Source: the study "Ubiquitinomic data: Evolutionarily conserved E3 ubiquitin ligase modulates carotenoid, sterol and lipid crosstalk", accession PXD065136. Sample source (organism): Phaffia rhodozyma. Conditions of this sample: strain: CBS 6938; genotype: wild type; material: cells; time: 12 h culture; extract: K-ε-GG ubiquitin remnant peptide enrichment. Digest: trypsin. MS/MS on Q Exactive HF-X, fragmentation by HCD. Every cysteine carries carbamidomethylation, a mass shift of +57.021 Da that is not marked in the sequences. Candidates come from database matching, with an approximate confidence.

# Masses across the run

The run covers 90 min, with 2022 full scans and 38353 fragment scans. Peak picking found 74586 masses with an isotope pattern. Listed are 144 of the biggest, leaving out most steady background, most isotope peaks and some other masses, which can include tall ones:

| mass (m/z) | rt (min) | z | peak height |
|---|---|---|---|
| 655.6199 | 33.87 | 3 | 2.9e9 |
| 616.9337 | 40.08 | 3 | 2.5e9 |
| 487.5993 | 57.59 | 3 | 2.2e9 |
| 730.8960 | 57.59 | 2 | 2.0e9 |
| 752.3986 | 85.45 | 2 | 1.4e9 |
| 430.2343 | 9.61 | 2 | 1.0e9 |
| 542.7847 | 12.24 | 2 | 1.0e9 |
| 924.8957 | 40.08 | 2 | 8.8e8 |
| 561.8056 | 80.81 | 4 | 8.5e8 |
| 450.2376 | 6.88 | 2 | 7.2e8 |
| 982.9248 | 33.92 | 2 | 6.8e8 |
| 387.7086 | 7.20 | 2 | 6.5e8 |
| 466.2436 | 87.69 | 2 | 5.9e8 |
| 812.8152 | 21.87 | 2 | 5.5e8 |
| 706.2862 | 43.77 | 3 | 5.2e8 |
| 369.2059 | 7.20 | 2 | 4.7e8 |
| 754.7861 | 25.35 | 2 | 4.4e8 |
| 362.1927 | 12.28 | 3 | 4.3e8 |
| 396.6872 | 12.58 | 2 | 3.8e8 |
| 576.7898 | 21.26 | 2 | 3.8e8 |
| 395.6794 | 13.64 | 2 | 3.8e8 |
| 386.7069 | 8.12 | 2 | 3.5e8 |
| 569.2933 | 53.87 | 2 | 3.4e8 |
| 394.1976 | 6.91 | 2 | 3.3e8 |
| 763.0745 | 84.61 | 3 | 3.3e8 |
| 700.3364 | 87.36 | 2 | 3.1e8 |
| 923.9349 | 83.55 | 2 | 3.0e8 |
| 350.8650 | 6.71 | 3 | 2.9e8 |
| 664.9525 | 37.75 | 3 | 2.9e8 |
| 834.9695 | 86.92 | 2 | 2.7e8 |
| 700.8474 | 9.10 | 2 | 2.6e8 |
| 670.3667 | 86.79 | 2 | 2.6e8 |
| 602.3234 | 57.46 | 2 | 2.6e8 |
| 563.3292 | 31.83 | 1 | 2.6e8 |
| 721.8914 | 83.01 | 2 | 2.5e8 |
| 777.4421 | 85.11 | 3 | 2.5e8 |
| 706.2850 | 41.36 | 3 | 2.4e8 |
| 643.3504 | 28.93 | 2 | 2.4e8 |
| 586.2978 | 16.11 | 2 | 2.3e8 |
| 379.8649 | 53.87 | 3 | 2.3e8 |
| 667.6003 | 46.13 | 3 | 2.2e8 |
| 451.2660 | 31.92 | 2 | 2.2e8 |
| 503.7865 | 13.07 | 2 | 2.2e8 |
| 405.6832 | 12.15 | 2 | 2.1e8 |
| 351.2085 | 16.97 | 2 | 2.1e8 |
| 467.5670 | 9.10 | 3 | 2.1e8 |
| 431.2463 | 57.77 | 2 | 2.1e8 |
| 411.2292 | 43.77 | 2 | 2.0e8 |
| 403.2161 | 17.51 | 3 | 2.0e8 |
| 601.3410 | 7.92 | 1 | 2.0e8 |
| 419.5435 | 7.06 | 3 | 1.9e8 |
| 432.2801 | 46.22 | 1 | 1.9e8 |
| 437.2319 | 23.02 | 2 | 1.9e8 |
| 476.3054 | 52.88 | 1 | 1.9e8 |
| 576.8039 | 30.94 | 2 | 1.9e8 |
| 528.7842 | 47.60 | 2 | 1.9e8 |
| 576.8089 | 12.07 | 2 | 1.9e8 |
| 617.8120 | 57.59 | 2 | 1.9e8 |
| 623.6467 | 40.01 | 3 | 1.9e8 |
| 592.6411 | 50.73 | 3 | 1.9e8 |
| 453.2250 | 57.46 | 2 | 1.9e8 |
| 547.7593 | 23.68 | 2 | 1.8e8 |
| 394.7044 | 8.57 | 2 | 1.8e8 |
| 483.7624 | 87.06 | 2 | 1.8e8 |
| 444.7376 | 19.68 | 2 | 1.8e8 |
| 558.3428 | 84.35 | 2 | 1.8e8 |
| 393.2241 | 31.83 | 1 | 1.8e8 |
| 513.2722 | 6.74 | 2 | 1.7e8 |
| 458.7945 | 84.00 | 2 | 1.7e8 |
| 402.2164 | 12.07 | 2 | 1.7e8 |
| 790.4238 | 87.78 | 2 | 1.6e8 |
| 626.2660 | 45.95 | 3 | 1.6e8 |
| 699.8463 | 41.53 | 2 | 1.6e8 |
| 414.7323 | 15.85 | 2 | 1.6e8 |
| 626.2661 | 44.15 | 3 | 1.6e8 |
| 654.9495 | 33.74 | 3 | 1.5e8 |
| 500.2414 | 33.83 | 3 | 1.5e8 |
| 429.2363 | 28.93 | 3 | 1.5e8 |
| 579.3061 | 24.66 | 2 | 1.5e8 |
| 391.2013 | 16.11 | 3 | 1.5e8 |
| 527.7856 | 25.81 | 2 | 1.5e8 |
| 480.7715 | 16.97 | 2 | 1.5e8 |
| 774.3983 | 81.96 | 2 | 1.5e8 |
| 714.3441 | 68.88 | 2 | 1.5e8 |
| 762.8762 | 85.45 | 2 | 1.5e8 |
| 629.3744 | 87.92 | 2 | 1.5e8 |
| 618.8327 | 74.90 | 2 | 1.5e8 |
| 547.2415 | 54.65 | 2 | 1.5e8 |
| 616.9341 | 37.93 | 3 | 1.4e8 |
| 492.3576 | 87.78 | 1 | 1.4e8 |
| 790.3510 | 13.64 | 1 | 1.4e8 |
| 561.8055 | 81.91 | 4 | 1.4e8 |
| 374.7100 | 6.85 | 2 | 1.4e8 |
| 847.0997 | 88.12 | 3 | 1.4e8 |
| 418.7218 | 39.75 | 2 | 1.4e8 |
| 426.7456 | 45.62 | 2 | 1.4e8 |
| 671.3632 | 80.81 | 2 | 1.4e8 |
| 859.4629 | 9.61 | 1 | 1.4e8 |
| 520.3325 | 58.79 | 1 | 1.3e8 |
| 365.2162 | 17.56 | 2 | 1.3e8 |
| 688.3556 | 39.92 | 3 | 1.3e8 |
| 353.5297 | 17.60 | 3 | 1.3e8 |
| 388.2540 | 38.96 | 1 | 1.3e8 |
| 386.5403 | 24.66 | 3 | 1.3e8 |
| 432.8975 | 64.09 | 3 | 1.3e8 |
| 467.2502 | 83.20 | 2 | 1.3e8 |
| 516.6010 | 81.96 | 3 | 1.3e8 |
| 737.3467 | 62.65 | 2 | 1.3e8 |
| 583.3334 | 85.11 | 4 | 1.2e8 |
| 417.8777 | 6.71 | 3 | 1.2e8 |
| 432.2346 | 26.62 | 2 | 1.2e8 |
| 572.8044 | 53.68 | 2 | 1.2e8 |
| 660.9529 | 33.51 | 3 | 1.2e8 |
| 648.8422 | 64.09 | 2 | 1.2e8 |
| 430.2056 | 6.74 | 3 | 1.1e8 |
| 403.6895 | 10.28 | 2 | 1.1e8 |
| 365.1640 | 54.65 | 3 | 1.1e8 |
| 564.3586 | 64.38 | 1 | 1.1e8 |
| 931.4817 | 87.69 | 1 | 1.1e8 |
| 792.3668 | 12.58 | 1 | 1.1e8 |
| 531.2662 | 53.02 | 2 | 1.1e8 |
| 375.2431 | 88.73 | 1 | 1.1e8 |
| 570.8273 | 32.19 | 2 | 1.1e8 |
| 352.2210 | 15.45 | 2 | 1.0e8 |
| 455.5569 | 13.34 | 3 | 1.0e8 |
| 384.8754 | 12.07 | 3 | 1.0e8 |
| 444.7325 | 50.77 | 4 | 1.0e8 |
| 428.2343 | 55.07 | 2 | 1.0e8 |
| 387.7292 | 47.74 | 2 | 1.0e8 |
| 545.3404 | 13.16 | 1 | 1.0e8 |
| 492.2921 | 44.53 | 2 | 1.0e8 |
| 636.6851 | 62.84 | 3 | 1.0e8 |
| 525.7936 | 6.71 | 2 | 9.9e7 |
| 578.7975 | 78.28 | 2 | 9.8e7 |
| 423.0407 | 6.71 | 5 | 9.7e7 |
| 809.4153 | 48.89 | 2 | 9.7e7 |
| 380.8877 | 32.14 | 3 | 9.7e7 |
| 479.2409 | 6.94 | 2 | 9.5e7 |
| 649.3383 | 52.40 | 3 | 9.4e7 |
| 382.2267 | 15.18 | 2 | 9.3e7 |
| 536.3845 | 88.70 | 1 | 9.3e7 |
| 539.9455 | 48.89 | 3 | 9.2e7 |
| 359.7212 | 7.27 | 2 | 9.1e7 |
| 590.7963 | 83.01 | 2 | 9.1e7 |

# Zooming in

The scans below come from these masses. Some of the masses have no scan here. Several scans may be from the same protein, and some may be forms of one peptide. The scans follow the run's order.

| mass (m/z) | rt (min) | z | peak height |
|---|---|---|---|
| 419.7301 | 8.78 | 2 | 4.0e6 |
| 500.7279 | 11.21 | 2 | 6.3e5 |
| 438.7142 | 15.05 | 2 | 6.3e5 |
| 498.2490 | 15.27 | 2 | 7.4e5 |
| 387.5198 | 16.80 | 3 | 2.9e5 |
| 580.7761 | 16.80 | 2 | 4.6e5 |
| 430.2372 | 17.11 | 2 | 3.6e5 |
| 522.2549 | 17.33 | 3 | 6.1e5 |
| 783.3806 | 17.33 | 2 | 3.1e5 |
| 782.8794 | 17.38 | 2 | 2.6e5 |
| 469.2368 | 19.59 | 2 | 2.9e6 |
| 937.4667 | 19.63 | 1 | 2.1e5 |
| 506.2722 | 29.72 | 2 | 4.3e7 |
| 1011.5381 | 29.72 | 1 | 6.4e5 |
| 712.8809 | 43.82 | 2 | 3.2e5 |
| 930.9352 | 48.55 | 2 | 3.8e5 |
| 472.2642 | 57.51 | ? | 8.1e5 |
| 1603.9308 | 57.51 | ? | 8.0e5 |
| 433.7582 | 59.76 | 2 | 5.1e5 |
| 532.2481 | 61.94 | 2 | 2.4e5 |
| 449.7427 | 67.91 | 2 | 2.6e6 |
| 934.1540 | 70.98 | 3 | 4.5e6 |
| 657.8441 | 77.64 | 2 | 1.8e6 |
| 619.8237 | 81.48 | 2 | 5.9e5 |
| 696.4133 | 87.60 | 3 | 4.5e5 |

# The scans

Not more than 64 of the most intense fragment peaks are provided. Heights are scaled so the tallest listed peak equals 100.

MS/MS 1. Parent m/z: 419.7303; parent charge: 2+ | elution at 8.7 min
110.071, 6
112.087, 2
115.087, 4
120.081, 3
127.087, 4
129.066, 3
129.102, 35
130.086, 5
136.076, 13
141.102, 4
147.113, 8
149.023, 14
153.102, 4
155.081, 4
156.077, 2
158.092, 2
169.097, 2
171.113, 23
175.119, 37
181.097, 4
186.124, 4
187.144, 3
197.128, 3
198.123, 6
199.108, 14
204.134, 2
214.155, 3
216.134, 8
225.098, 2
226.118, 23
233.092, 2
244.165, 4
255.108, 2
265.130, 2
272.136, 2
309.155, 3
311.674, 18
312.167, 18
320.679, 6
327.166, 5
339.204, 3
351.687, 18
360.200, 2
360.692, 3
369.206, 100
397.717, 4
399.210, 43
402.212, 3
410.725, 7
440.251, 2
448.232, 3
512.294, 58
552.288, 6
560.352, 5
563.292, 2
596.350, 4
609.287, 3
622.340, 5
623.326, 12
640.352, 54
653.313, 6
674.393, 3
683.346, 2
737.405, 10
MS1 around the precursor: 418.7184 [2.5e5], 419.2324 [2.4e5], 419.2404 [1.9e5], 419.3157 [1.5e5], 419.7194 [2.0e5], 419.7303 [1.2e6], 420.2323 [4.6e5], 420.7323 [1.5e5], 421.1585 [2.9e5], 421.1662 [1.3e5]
Peptide: TPQISHR
Posterior probability: 0.99
Lower-ranked matches: n/a
Fragment ions:
imm. H	110.071
imm. R-NH3	112.087
y1-NH3	158.092
a2	171.113
y1	175.119
b2-H2O	181.097
internal PQ-CO	198.123
b2	199.108
internal SH	225.098
internal PQ	226.118
b3-H2O	309.155
y5-H2O 2+	311.674
y5-NH3 2+	312.167
y5 2+	320.679
b3	327.166
internal PQI	339.204
y6-H2O 2+	360.200
y6-NH3 2+	360.692
y6 2+	369.206
y3	399.210
precursor-H2O 2+	410.725
b4	440.251
y4	512.294
internal PQISH	563.292
y5-H2O	622.340
y5-NH3	623.326
y5	640.352
y6	737.405

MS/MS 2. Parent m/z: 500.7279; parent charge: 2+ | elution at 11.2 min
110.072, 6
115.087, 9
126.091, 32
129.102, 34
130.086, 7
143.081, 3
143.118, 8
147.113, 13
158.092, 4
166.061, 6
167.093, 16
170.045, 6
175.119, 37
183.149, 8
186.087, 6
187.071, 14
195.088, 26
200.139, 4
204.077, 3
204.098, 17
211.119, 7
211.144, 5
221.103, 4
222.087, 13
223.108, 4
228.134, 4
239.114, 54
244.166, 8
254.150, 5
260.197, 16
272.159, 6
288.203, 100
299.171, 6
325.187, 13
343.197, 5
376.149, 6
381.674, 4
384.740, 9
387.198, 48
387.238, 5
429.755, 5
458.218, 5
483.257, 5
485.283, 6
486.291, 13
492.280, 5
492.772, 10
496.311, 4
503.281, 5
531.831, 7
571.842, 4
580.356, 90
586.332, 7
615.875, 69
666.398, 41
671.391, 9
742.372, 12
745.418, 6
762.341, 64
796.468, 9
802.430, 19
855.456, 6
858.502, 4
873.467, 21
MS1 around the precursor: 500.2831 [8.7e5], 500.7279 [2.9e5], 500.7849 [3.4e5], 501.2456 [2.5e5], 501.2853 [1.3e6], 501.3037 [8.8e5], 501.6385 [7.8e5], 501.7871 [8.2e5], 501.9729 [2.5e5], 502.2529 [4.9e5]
Peptide: THPYDPDR
Posterior probability: 0.70
Lower-ranked matches: n/a
Fragment ions:
imm. H	110.072
y1-NH3	158.092
y1	175.119
a2	211.119
b2-H2O	221.103
b2	239.114
internal PYD	376.149
y6 2+	381.674
y3	387.198
y6	762.341
Probable co-eluting peptide: KASQTPELK [z=2] - y1 147.113, b2 200.139, y2 260.197, y4 486.291, b7 742.372, y7 802.430, b8 855.456, y8 873.467

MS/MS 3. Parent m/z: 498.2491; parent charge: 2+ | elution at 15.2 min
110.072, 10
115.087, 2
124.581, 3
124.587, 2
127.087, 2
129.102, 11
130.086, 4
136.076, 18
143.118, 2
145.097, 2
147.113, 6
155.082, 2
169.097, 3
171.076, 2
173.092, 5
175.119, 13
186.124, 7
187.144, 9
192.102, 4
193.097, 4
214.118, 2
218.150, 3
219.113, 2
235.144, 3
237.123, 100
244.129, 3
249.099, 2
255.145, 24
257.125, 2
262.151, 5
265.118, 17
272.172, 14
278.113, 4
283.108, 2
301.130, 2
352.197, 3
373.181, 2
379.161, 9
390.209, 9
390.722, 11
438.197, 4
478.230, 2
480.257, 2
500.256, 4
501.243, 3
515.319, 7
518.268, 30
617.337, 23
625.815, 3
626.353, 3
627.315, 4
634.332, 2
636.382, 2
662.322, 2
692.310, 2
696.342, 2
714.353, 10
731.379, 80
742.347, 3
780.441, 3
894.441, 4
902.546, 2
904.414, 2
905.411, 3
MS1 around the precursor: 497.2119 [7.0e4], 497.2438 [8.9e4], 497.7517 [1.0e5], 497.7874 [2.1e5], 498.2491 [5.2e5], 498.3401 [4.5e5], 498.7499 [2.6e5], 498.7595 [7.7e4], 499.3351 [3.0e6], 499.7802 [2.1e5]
Peptide: TYNVQQSR
Posterior probability: 0.99
Lower-ranked matches: n/a
Fragment ions:
imm. Y	136.076
y1	175.119
internal NV-CO	186.124
internal NV	214.118
a2	237.123
internal QQ	257.125
y2	262.151
b2	265.118
internal YN	278.113
y3-NH3	373.181
b3	379.161
y3	390.209
b4	478.230
y4-H2O	500.256
y4-NH3	501.243
y4	518.268
y5	617.337
y6-NH3	714.353
y6	731.379
y7	894.441

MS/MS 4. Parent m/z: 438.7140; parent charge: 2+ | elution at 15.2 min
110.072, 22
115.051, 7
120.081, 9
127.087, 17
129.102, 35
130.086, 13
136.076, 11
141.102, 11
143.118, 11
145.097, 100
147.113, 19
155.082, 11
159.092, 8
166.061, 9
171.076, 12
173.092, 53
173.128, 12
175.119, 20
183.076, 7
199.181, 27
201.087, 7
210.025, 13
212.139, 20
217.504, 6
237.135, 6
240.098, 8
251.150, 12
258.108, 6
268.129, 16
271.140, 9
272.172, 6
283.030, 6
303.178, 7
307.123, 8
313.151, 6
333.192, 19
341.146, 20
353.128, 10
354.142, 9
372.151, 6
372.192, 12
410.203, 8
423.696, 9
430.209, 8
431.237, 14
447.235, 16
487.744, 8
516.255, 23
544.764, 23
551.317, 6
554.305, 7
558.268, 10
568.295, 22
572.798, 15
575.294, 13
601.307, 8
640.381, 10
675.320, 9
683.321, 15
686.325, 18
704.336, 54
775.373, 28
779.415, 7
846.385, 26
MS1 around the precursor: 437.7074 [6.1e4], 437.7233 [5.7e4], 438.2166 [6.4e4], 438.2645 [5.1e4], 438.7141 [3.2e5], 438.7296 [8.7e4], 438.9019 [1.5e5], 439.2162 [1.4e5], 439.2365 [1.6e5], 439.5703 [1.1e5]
Peptide: TAEQNWK
Posterior probability: 0.99
Lower-ranked matches: n/a
Fragment ions:
y1-H2O	129.102
y1-NH3	130.086
a2	145.097
y1	147.113
b2-H2O	155.082
imm. W	159.092
b2	173.092
y2	333.192
internal EQN-H2O	354.142
internal EQN	372.151
y3	447.235
y4-NH3	558.268
y4	575.294
y5-H2O	686.325
y5	704.336
y6	775.373

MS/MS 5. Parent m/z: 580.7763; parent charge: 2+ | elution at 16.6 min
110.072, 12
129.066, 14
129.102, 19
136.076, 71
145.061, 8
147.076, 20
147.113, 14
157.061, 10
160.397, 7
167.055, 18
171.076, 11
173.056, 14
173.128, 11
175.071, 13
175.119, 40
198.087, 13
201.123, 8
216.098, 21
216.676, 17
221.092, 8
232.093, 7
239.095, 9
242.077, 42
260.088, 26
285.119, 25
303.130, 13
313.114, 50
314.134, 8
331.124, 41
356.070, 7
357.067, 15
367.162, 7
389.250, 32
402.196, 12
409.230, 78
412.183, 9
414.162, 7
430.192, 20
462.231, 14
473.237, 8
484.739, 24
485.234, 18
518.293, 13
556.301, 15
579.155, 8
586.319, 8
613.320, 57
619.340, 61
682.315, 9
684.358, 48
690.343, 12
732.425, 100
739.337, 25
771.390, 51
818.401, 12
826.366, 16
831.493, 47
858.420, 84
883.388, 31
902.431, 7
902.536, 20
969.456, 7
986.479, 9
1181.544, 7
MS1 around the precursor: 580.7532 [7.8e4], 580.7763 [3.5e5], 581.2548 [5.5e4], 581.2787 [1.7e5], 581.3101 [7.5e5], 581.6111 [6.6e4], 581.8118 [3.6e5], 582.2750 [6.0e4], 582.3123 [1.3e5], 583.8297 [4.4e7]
Peptide: SSQSSAGFPHR
Posterior probability: 0.99
Lower-ranked matches: n/a
Fragment ions:
imm. H	110.072
a2	147.076
b2-H2O	157.061
b2	175.071
y1	175.119
internal SAG-H2O	198.087
internal SAG	216.098
b3-H2O	285.119
b3	303.130
y3	409.230
y9-H2O 2+	484.739
y9-NH3 2+	485.234
y4	556.301
y5	613.320
y6	684.358
y7	771.390
y8	858.420
y9-NH3	969.456
y9	986.479
Probable co-eluting peptide: GGYGSGGYGGGGSK [z=2] - y1 147.113, y6 462.231, y8 682.315, y9 739.337, y10 826.366, y11 883.388

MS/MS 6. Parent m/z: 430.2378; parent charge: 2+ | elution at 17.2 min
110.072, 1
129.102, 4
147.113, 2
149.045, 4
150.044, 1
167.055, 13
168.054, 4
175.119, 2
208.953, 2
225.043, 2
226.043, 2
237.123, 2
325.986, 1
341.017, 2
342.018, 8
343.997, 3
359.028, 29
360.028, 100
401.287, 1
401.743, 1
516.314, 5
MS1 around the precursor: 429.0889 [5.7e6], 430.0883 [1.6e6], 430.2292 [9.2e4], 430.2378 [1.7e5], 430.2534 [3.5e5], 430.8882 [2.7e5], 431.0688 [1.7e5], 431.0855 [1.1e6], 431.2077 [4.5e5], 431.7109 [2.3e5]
Peptide: TYHTPLK
Posterior probability: 0.30
Lower-ranked matches: n/a
Fragment ions:
imm. H	110.072
y1-H2O	129.102
y1	147.113
a2	237.123

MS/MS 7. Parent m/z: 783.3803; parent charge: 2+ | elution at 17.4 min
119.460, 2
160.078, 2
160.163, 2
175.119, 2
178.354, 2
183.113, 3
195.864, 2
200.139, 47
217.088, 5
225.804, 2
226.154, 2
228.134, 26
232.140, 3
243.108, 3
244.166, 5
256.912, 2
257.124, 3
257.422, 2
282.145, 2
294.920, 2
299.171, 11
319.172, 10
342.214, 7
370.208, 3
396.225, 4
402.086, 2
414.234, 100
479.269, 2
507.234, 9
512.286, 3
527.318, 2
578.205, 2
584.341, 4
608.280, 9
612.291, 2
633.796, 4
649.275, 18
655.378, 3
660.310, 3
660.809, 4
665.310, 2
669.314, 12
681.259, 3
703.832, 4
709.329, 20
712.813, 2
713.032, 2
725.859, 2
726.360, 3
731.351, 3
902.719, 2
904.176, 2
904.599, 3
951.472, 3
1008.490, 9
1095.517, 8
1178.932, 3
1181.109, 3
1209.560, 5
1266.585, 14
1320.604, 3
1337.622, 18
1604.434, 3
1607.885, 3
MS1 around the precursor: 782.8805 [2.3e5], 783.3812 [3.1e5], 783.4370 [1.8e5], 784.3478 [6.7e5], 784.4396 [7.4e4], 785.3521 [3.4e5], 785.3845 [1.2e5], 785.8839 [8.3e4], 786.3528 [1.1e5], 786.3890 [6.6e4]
Peptide: NIAGNSGK(+114.04)TTGMSGR picked at isotope +1
Posterior probability: 0.99
Lower-ranked matches: n/a
Fragment ions:
y1	175.119
a2	200.139
b2	228.134
y2	232.140
internal AGN	243.108
b3-NH3	282.145
b3	299.171
y3	319.172
y5	507.234
y6	608.280
y12 2+	633.796
y13-H2O 2+	660.310
y13-H2O 2+ isotope	660.809
y13 2+	669.314
y7	709.329
y14 2+	725.859
y14 2+ isotope	726.360
y8	951.472
y9	1008.490
y10	1095.517
y11	1209.560
y12	1266.585
y13-NH3	1320.604
y13	1337.622

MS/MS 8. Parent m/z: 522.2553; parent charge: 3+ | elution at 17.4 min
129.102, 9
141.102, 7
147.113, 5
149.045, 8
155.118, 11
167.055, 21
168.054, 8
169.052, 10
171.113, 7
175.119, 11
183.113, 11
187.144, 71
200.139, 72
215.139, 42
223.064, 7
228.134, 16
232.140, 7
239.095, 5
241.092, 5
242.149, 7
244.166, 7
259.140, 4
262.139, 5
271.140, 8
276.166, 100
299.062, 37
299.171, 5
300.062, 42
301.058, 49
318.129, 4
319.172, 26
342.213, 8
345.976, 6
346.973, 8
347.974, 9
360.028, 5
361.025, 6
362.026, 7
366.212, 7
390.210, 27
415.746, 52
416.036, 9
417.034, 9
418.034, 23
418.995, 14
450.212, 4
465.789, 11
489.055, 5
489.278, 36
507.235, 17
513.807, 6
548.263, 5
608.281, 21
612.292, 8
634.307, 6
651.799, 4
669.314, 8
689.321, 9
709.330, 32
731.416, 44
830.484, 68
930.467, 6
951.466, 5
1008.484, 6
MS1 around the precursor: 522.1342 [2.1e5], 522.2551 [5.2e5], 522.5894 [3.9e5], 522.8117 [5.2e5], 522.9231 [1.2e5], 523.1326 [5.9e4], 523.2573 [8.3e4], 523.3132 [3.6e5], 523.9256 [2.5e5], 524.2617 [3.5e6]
Peptide: NIAGNSGK(+114.04)TTGMSGR
Posterior probability: 0.99
Lower-ranked matches: n/a
Fragment ions:
y1	175.119
a2	200.139
b2	228.134
y2	232.140
internal IAG	242.149
b3	299.171
y3	319.172
y4	450.212
y5	507.235
y10 2+	548.263
y6	608.281
y13 2+	669.314
y7	709.330
y8	951.466
y9	1008.484

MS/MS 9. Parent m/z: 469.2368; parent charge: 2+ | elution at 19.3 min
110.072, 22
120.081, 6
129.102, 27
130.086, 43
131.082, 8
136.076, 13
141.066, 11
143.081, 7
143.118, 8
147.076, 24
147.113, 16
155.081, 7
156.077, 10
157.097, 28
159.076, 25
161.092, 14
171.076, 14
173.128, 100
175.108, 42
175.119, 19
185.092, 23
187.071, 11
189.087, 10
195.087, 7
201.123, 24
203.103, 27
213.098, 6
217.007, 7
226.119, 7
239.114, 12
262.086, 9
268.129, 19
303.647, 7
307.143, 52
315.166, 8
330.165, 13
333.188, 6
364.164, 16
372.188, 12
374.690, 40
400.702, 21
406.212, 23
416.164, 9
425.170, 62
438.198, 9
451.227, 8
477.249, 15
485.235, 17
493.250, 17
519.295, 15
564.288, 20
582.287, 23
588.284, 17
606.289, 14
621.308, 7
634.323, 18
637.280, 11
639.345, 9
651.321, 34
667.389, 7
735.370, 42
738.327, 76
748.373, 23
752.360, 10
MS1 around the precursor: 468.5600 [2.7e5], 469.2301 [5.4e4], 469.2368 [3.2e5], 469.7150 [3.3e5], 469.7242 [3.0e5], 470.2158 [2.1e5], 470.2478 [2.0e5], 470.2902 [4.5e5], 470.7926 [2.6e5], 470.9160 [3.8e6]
Peptide: TTTDIVCK
Posterior probability: 0.99
Lower-ranked matches: n/a
Fragment ions:
y1-H2O	129.102
y1-NH3	130.086
y1	147.113
a2	175.108
b2-H2O	185.092
b2	203.103
y2	307.143
internal TDI	330.165
y3	406.212
y4	519.295
y5	634.323
y6	735.370

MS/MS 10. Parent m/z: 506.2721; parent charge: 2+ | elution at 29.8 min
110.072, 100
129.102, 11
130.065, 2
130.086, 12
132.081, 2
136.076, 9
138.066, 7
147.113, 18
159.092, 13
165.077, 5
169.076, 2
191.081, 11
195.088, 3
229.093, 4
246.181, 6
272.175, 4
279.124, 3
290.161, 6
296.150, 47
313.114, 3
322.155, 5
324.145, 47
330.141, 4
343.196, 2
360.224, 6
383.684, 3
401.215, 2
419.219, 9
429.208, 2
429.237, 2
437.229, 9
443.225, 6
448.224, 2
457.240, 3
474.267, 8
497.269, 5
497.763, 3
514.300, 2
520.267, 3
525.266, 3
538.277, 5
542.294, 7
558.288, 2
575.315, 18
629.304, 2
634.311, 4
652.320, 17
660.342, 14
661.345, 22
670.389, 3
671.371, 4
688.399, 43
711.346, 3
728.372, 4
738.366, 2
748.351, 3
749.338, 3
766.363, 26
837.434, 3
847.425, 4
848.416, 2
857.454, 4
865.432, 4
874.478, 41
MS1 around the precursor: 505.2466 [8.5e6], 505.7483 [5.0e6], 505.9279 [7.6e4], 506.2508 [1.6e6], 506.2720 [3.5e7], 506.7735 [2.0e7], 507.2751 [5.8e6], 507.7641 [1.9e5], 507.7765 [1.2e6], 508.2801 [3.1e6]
Peptide: HWLTNNVK
Posterior probability: 0.99
Lower-ranked matches: n/a
Fragment ions:
imm. H	110.072
y1-H2O	129.102
y1-NH3	130.086
y1	147.113
imm. W	159.092
internal NN	229.093
y2	246.181
a2	296.150
b2	324.145
internal TNN	330.141
y3-NH3	343.196
y3	360.224
b6 2+	383.684
b3-H2O	419.219
internal TNNV	429.208
b3	437.229
internal LTNN	443.225
y4-NH3	457.240
y4	474.267
precursor-H2O 2+	497.269
precursor-NH3 2+	497.763
b4-H2O	520.267
b4	538.277
y5-NH3	558.288
y5	575.315
b5-H2O	634.311
b5	652.320
y6-H2O	670.389
y6-NH3	671.371
y6	688.399
a6	738.366
b6-H2O	748.351
b6-NH3	749.338
b6	766.363
a7	837.434
b7-H2O	847.425
y7-NH3	857.454
b7	865.432
y7	874.478

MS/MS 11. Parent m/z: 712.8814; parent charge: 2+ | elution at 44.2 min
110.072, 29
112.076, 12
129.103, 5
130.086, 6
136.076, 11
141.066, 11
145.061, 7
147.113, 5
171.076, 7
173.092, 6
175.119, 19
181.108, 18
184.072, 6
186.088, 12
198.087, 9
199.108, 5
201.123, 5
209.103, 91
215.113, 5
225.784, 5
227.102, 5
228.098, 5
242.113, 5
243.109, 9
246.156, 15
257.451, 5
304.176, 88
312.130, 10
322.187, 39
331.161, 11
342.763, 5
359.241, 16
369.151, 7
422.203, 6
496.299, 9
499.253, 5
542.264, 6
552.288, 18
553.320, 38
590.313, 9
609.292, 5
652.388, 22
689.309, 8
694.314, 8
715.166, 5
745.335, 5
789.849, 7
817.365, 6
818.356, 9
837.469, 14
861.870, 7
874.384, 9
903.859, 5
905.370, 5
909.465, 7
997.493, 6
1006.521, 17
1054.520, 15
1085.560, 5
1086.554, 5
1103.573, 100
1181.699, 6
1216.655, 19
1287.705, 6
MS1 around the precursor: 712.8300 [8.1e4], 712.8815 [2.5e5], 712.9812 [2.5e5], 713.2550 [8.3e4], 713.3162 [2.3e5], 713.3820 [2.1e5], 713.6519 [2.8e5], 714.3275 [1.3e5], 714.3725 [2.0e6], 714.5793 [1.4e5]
Peptide: HALPPGYVLNSEK
Posterior probability: 0.99
Lower-ranked matches: n/a
Fragment ions:
imm. H	110.072
y1-H2O	129.103
y1-NH3	130.086
imm. Y	136.076
y1	147.113
a2	181.108
b2	209.103
b3-H2O	304.176
b3	322.187
y10 2+	552.288
y5	590.313
y8	909.465
y9	1006.521
y10-H2O	1085.560
y10-NH3	1086.554
y10	1103.573
y11	1216.655

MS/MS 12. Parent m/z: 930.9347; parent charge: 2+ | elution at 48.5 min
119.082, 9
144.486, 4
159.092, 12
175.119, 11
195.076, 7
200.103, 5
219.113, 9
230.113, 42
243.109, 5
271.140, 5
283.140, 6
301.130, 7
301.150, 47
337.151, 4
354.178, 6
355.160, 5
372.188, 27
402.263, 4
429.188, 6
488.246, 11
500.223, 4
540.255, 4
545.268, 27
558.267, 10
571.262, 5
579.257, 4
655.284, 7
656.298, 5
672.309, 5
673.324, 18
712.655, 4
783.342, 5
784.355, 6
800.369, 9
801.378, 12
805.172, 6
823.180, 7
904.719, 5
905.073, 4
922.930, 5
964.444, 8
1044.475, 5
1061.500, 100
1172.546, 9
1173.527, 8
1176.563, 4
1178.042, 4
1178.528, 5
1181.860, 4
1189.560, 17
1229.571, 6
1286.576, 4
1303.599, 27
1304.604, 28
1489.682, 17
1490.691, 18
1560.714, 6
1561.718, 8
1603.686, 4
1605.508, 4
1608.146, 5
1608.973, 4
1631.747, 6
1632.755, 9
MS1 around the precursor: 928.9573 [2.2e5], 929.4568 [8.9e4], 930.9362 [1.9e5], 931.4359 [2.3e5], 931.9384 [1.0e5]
Peptide: TQAAWNQPYQQGPSER
Posterior probability: 0.99
Lower-ranked matches: n/a
Fragment ions:
imm. W	159.092
y1	175.119
internal QA	200.103
b2	230.113
internal NQ	243.109
internal QAA	271.140
b3-H2O	283.140
internal WN	301.130
b3	301.150
b4-H2O	354.178
b4-NH3	355.160
b4	372.188
internal WNQ	429.188
y4	488.246
internal AWNQ	500.223
b5-H2O	540.255
y5	545.268
b5	558.267
b6-NH3	655.284
y6-NH3	656.298
b6	672.309
y6	673.324
b7-NH3	783.342
y7-NH3	784.355
b7	800.369
y7	801.378
y8	964.444
y9-NH3	1044.475
y9	1061.500
y10	1189.560
y11-NH3	1286.576
y11	1303.599
y11 isotope	1304.604
y12	1489.682
y12 isotope	1490.691
y13	1560.714
y13 isotope	1561.718
y14	1631.747
y14 isotope	1632.755

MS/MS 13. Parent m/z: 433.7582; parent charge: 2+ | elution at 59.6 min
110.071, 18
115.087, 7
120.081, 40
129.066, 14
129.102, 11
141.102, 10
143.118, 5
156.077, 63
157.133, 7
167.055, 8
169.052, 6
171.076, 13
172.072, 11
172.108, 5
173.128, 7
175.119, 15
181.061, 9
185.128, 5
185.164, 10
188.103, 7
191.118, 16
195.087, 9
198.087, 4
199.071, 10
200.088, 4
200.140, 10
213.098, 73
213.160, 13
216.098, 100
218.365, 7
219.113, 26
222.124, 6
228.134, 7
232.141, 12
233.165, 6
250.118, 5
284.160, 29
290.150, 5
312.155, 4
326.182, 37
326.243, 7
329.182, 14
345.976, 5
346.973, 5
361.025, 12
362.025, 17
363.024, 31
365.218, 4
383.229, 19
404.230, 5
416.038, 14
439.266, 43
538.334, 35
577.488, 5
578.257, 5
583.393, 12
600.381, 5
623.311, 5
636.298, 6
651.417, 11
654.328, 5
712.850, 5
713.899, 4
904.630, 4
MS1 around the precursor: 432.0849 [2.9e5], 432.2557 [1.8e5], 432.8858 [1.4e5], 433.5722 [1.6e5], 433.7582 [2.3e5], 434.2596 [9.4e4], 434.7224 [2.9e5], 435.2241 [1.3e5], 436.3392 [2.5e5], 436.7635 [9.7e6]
Peptide: TNIVLLGH
Posterior probability: 0.99
Lower-ranked matches: n/a
Fragment ions:
imm. H	110.071
y1	156.077
internal IV-CO	185.164
a2	188.103
y2-H2O	195.087
b2-H2O	198.087
b2-NH3	199.071
internal NI-CO	200.140
y2	213.098
internal IV	213.160
b2	216.098
internal NI	228.134
b3-NH3	312.155
y3	326.182
internal IVL	326.243
b3	329.182
y4	439.266
y5	538.334
y6	651.417

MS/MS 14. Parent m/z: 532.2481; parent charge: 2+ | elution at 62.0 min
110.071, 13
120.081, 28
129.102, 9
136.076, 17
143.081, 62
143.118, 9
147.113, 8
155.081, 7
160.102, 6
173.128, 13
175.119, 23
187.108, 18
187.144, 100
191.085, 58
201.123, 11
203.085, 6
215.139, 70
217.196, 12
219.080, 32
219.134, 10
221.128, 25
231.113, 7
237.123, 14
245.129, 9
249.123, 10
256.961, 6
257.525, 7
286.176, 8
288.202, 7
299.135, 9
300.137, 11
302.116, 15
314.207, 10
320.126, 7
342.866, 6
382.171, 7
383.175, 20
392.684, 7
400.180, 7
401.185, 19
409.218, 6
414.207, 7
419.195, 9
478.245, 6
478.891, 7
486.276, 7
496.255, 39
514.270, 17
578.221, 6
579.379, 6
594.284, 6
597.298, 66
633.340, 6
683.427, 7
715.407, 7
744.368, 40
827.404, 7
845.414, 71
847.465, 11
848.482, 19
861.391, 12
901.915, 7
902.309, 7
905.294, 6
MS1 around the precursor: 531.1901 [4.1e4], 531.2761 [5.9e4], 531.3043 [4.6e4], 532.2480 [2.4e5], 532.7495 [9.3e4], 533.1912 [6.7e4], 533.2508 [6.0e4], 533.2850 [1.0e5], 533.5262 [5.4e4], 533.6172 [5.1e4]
Peptide: SMTFTSSFR
Posterior probability: 0.99
Lower-ranked matches: n/a
Fragment ions:
imm. F	120.081
y1	175.119
a2	191.085
b2	219.080
b3-H2O	302.116
b3	320.126
y3	409.218
y7-H2O 2+	414.207
y4-H2O	478.245
y4	496.255
y5	597.298
y6	744.368
y7-H2O	827.404
y7	845.414

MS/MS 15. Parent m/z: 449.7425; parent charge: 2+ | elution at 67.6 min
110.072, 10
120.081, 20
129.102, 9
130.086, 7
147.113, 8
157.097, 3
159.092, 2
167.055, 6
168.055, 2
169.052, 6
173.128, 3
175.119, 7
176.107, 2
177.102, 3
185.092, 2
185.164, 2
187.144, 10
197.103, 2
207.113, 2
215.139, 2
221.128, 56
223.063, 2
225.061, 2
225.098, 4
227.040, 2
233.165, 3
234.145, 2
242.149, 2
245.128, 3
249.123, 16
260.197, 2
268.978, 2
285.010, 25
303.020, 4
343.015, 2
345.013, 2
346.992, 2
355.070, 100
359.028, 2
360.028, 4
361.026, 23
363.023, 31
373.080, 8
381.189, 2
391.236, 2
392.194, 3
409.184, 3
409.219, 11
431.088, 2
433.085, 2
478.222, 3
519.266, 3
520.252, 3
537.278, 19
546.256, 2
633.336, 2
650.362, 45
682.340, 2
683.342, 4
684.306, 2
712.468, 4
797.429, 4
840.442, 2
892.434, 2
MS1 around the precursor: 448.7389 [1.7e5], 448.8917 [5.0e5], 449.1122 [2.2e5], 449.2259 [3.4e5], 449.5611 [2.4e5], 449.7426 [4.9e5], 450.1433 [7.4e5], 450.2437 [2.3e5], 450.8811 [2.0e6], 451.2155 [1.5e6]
Peptide: TFLQSFR
Posterior probability: 0.99
Lower-ranked matches: n/a
Fragment ions:
imm. F	120.081
y1	175.119
a2	221.128
b2	249.123
y3-NH3	392.194
y3	409.219
y4-H2O	519.266
y4-NH3	520.252
y4	537.278
y5-NH3	633.336
y5	650.362
y6	797.429

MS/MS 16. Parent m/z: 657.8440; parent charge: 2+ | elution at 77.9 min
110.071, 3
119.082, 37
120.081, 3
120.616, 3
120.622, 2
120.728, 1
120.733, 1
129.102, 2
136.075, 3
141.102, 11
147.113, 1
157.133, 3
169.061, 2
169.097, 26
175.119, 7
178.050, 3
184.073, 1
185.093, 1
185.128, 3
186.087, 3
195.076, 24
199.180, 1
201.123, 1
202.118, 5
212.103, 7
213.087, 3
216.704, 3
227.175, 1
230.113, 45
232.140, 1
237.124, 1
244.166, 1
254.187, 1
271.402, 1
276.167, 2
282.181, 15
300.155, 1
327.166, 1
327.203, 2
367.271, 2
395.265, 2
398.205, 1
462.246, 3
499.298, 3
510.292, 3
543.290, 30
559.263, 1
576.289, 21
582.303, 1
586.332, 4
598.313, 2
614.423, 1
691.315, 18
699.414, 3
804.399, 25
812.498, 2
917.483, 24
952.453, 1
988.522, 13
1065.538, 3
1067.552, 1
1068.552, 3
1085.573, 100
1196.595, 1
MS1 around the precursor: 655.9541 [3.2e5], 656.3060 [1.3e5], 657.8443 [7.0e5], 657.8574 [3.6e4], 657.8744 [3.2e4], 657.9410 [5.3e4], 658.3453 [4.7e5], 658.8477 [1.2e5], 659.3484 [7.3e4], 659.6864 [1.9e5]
Peptide: TQPALLDNWTR
Posterior probability: 0.99
Lower-ranked matches: n/a
Fragment ions:
internal PA-CO	141.102
internal AL-CO	157.133
internal PA	169.097
y1	175.119
internal AL	185.128
internal LL-CO	199.180
a2	202.118
b2-H2O	212.103
b2-NH3	213.087
internal LL	227.175
b2	230.113
y2	276.167
internal PAL	282.181
b3	327.166
internal PALL	395.265
b4	398.205
y3	462.246
internal PALLD	510.292
y9 2+	543.290
y4-NH3	559.263
y4	576.289
y10-H2O 2+	598.313
y5	691.315
y6	804.399
y7	917.483
y8	988.522
y9-NH3	1068.552
y9	1085.573
y10-NH3	1196.595

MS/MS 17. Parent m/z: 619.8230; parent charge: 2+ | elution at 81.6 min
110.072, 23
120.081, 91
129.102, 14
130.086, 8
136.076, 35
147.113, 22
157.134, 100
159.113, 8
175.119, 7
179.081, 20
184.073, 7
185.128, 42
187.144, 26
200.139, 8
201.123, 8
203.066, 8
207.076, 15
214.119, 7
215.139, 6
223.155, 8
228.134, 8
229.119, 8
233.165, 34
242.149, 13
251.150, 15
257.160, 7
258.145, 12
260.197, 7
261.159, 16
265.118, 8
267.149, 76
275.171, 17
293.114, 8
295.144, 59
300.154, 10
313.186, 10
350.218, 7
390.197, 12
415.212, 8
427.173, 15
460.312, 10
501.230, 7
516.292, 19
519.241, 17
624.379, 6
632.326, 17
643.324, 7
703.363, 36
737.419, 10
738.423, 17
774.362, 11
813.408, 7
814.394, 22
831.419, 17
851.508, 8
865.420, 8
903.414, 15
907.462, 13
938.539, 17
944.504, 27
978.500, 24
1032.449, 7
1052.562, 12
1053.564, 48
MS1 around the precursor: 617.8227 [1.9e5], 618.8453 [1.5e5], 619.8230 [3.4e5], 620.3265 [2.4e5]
Peptide: FFIQAIEDQK
Posterior probability: 0.99
Lower-ranked matches: n/a
Fragment ions:
imm. F	120.081
y1-H2O	129.102
y1-NH3	130.086
y1	147.113
y2-H2O	257.160
y2-NH3	258.145
a2	267.149
y2	275.171
b2	295.144
internal IQA	313.186
y3	390.197
y4-H2O	501.230
y4	519.241
y5	632.326
y6	703.363
y7-H2O	813.408
y7-NH3	814.394
y7	831.419
y8	944.504
Probable co-eluting peptide: ALDSLNYSLIK [z=2] - b2 185.128, y2 260.197, b3 300.154, y4 460.312, y6 737.419, y9 1052.562

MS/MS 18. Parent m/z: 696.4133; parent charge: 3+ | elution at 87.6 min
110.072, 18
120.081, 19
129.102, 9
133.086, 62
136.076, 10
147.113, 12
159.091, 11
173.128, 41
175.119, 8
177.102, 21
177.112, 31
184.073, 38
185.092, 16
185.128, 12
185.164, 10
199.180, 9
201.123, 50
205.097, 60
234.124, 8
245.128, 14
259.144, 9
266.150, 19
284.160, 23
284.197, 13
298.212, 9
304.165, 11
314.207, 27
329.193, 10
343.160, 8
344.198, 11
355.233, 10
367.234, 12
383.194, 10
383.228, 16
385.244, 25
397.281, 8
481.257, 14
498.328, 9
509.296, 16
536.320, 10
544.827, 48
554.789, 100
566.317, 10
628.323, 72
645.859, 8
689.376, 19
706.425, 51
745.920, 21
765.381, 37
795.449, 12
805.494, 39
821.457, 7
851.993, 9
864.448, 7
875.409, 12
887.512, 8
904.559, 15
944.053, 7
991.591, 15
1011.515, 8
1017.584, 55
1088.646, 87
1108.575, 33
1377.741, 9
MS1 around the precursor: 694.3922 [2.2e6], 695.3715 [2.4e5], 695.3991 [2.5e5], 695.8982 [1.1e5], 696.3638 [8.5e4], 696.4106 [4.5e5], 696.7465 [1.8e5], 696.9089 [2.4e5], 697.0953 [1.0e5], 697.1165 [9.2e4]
Peptide: SLLALVLSSSVPVHHSSLLK
Posterior probability: 0.99
Lower-ranked matches: n/a
Fragment ions:
imm. H	110.072
y1-H2O	129.102
y1	147.113
a2	173.128
b2	201.123
internal SVP-H2O	266.150
internal SVP	284.160
internal ALV	284.197
internal LLA	298.212
b3	314.207
b4-H2O	367.234
internal SVPV	383.228
b4	385.244
internal LALV	397.281
b5	498.328
y9 2+	509.296
y12 2+	645.859
y13 2+	689.376
y14 2+	745.920
y15 2+	795.449
y7	821.457
y16 2+	851.993
y17 2+	887.512
y18 2+	944.053
y19-H2O 2+	991.591
y9	1017.584
y13	1377.741
Probable co-eluting peptide: GFVPSVVGIVVYR [z=2] - y1 175.119, b2 205.097, b3 304.165, y4 536.320, y6 706.425, y7 805.494, y8 904.559, y10 1088.646

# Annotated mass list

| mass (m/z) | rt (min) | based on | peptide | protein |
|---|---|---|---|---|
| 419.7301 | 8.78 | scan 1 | TPQISHR | Guanine nucleotide exchange factor (A0A0F7SE79) |
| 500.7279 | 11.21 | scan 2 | THPYDPDR (uncertain) | V-type proton ATPase subunit F (A0A0F7SWG0), if the peptide is right |
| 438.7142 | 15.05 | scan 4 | TAEQNWK | Folic acid synthesis protein FOL1 (A0A0F7SKC3) |
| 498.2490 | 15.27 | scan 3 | TYNVQQSR | glycogenin glucosyltransferase (A0A0F7SGF6) |
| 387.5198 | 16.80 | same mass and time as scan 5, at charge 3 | SSQSSAGFPHR | Folic acid synthesis protein FOL1 (A0A0F7SKC3) |
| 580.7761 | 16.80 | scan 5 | SSQSSAGFPHR | Folic acid synthesis protein FOL1 (A0A0F7SKC3) |
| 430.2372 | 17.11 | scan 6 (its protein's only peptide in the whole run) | TYHTPLK (only a guess) | Cholesterol transport protein (Niemann-Pick C disease protein) (A0A0F7SPS9), if the peptide is right (rests on one peptide) |
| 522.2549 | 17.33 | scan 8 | NIAGNSGK(+114.04)TTGMSGR | Uncharacterized conserved protein, contains CCCH-type Zn-finger (A0A0F7SX24) |
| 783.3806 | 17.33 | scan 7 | NIAGNSGK(+114.04)TTGMSGR picked at isotope +1 | Uncharacterized conserved protein, contains CCCH-type Zn-finger (A0A0F7SX24) |
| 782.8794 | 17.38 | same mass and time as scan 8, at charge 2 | NIAGNSGK(+114.04)TTGMSGR | Uncharacterized conserved protein, contains CCCH-type Zn-finger (A0A0F7SX24) |
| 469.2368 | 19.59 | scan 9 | TTTDIVCK | Uncharacterized conserved protein, contains CCCH-type Zn-finger (A0A0F7SX24) |
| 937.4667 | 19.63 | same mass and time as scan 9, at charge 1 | TTTDIVCK | Uncharacterized conserved protein, contains CCCH-type Zn-finger (A0A0F7SX24) |
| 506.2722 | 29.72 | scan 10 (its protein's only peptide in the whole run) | HWLTNNVK | Phosphatidylethanolamine binding protein (A0A0F7SW41) (rests on one peptide) |
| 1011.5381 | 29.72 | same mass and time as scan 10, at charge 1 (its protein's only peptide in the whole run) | HWLTNNVK | Phosphatidylethanolamine binding protein (A0A0F7SW41) (rests on one peptide) |
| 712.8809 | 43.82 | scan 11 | HALPPGYVLNSEK | Uncharacterized conserved protein, contains CCCH-type Zn-finger (A0A0F7SX24) |
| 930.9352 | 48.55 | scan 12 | TQAAWNQPYQQGPSER | glycogenin glucosyltransferase (A0A0F7SGF6) |
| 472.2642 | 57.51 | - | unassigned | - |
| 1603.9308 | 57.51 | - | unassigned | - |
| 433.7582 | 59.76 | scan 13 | TNIVLLGH | Predicted hydrolases or acyltransferases (Alpha/beta hydrolase superfamily) (A0A0F7STZ7) |
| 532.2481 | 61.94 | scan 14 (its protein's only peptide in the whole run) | SMTFTSSFR | Chromatin-remodelling complex, RSC SWI/SNF subunit Rsc7/Swp82 (A0A0F7SJ95) (rests on one peptide) |
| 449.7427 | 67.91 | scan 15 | TFLQSFR | Guanine nucleotide exchange factor (A0A0F7SE79) |
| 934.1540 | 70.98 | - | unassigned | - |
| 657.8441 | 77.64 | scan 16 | TQPALLDNWTR | Predicted hydrolases or acyltransferases (Alpha/beta hydrolase superfamily) (A0A0F7STZ7) |
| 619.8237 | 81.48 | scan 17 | FFIQAIEDQK | Uncharacterized conserved protein, contains CCCH-type Zn-finger (A0A0F7SX24) |
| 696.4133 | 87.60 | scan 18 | SLLALVLSSSVPVHHSSLLK | Guanine nucleotide exchange factor (A0A0F7SE79) |

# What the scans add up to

- Scans 1, 15 and 18: 3 peptides of Guanine nucleotide exchange factor (A0A0F7SE79, Phaffia rhodozyma). These scans cover residues 176-182, 346-365 and 1016-1022 of its 2011 residues.
- Scans 3 and 12: 2 peptides of glycogenin glucosyltransferase (A0A0F7SGF6, Phaffia rhodozyma). These scans cover residues 417-424 and 775-790 of its 1246 residues.
- Scans 4 and 5: 2 peptides of Folic acid synthesis protein FOL1 (A0A0F7SKC3, Phaffia rhodozyma). These scans cover residues 175-185 and 641-647 of its 744 residues.
- Scans 7, 8, 9, 11 and 17: 4 peptides of Uncharacterized conserved protein, contains CCCH-type Zn-finger (A0A0F7SX24, Phaffia rhodozyma). These scans cover residues 166-183, 200-212 and 272-286 of its 362 residues.
- Scans 13 and 16: 2 peptides of Predicted hydrolases or acyltransferases (Alpha/beta hydrolase superfamily) (A0A0F7STZ7, Phaffia rhodozyma). These scans cover residues 100-107 and 256-266 of its 318 residues.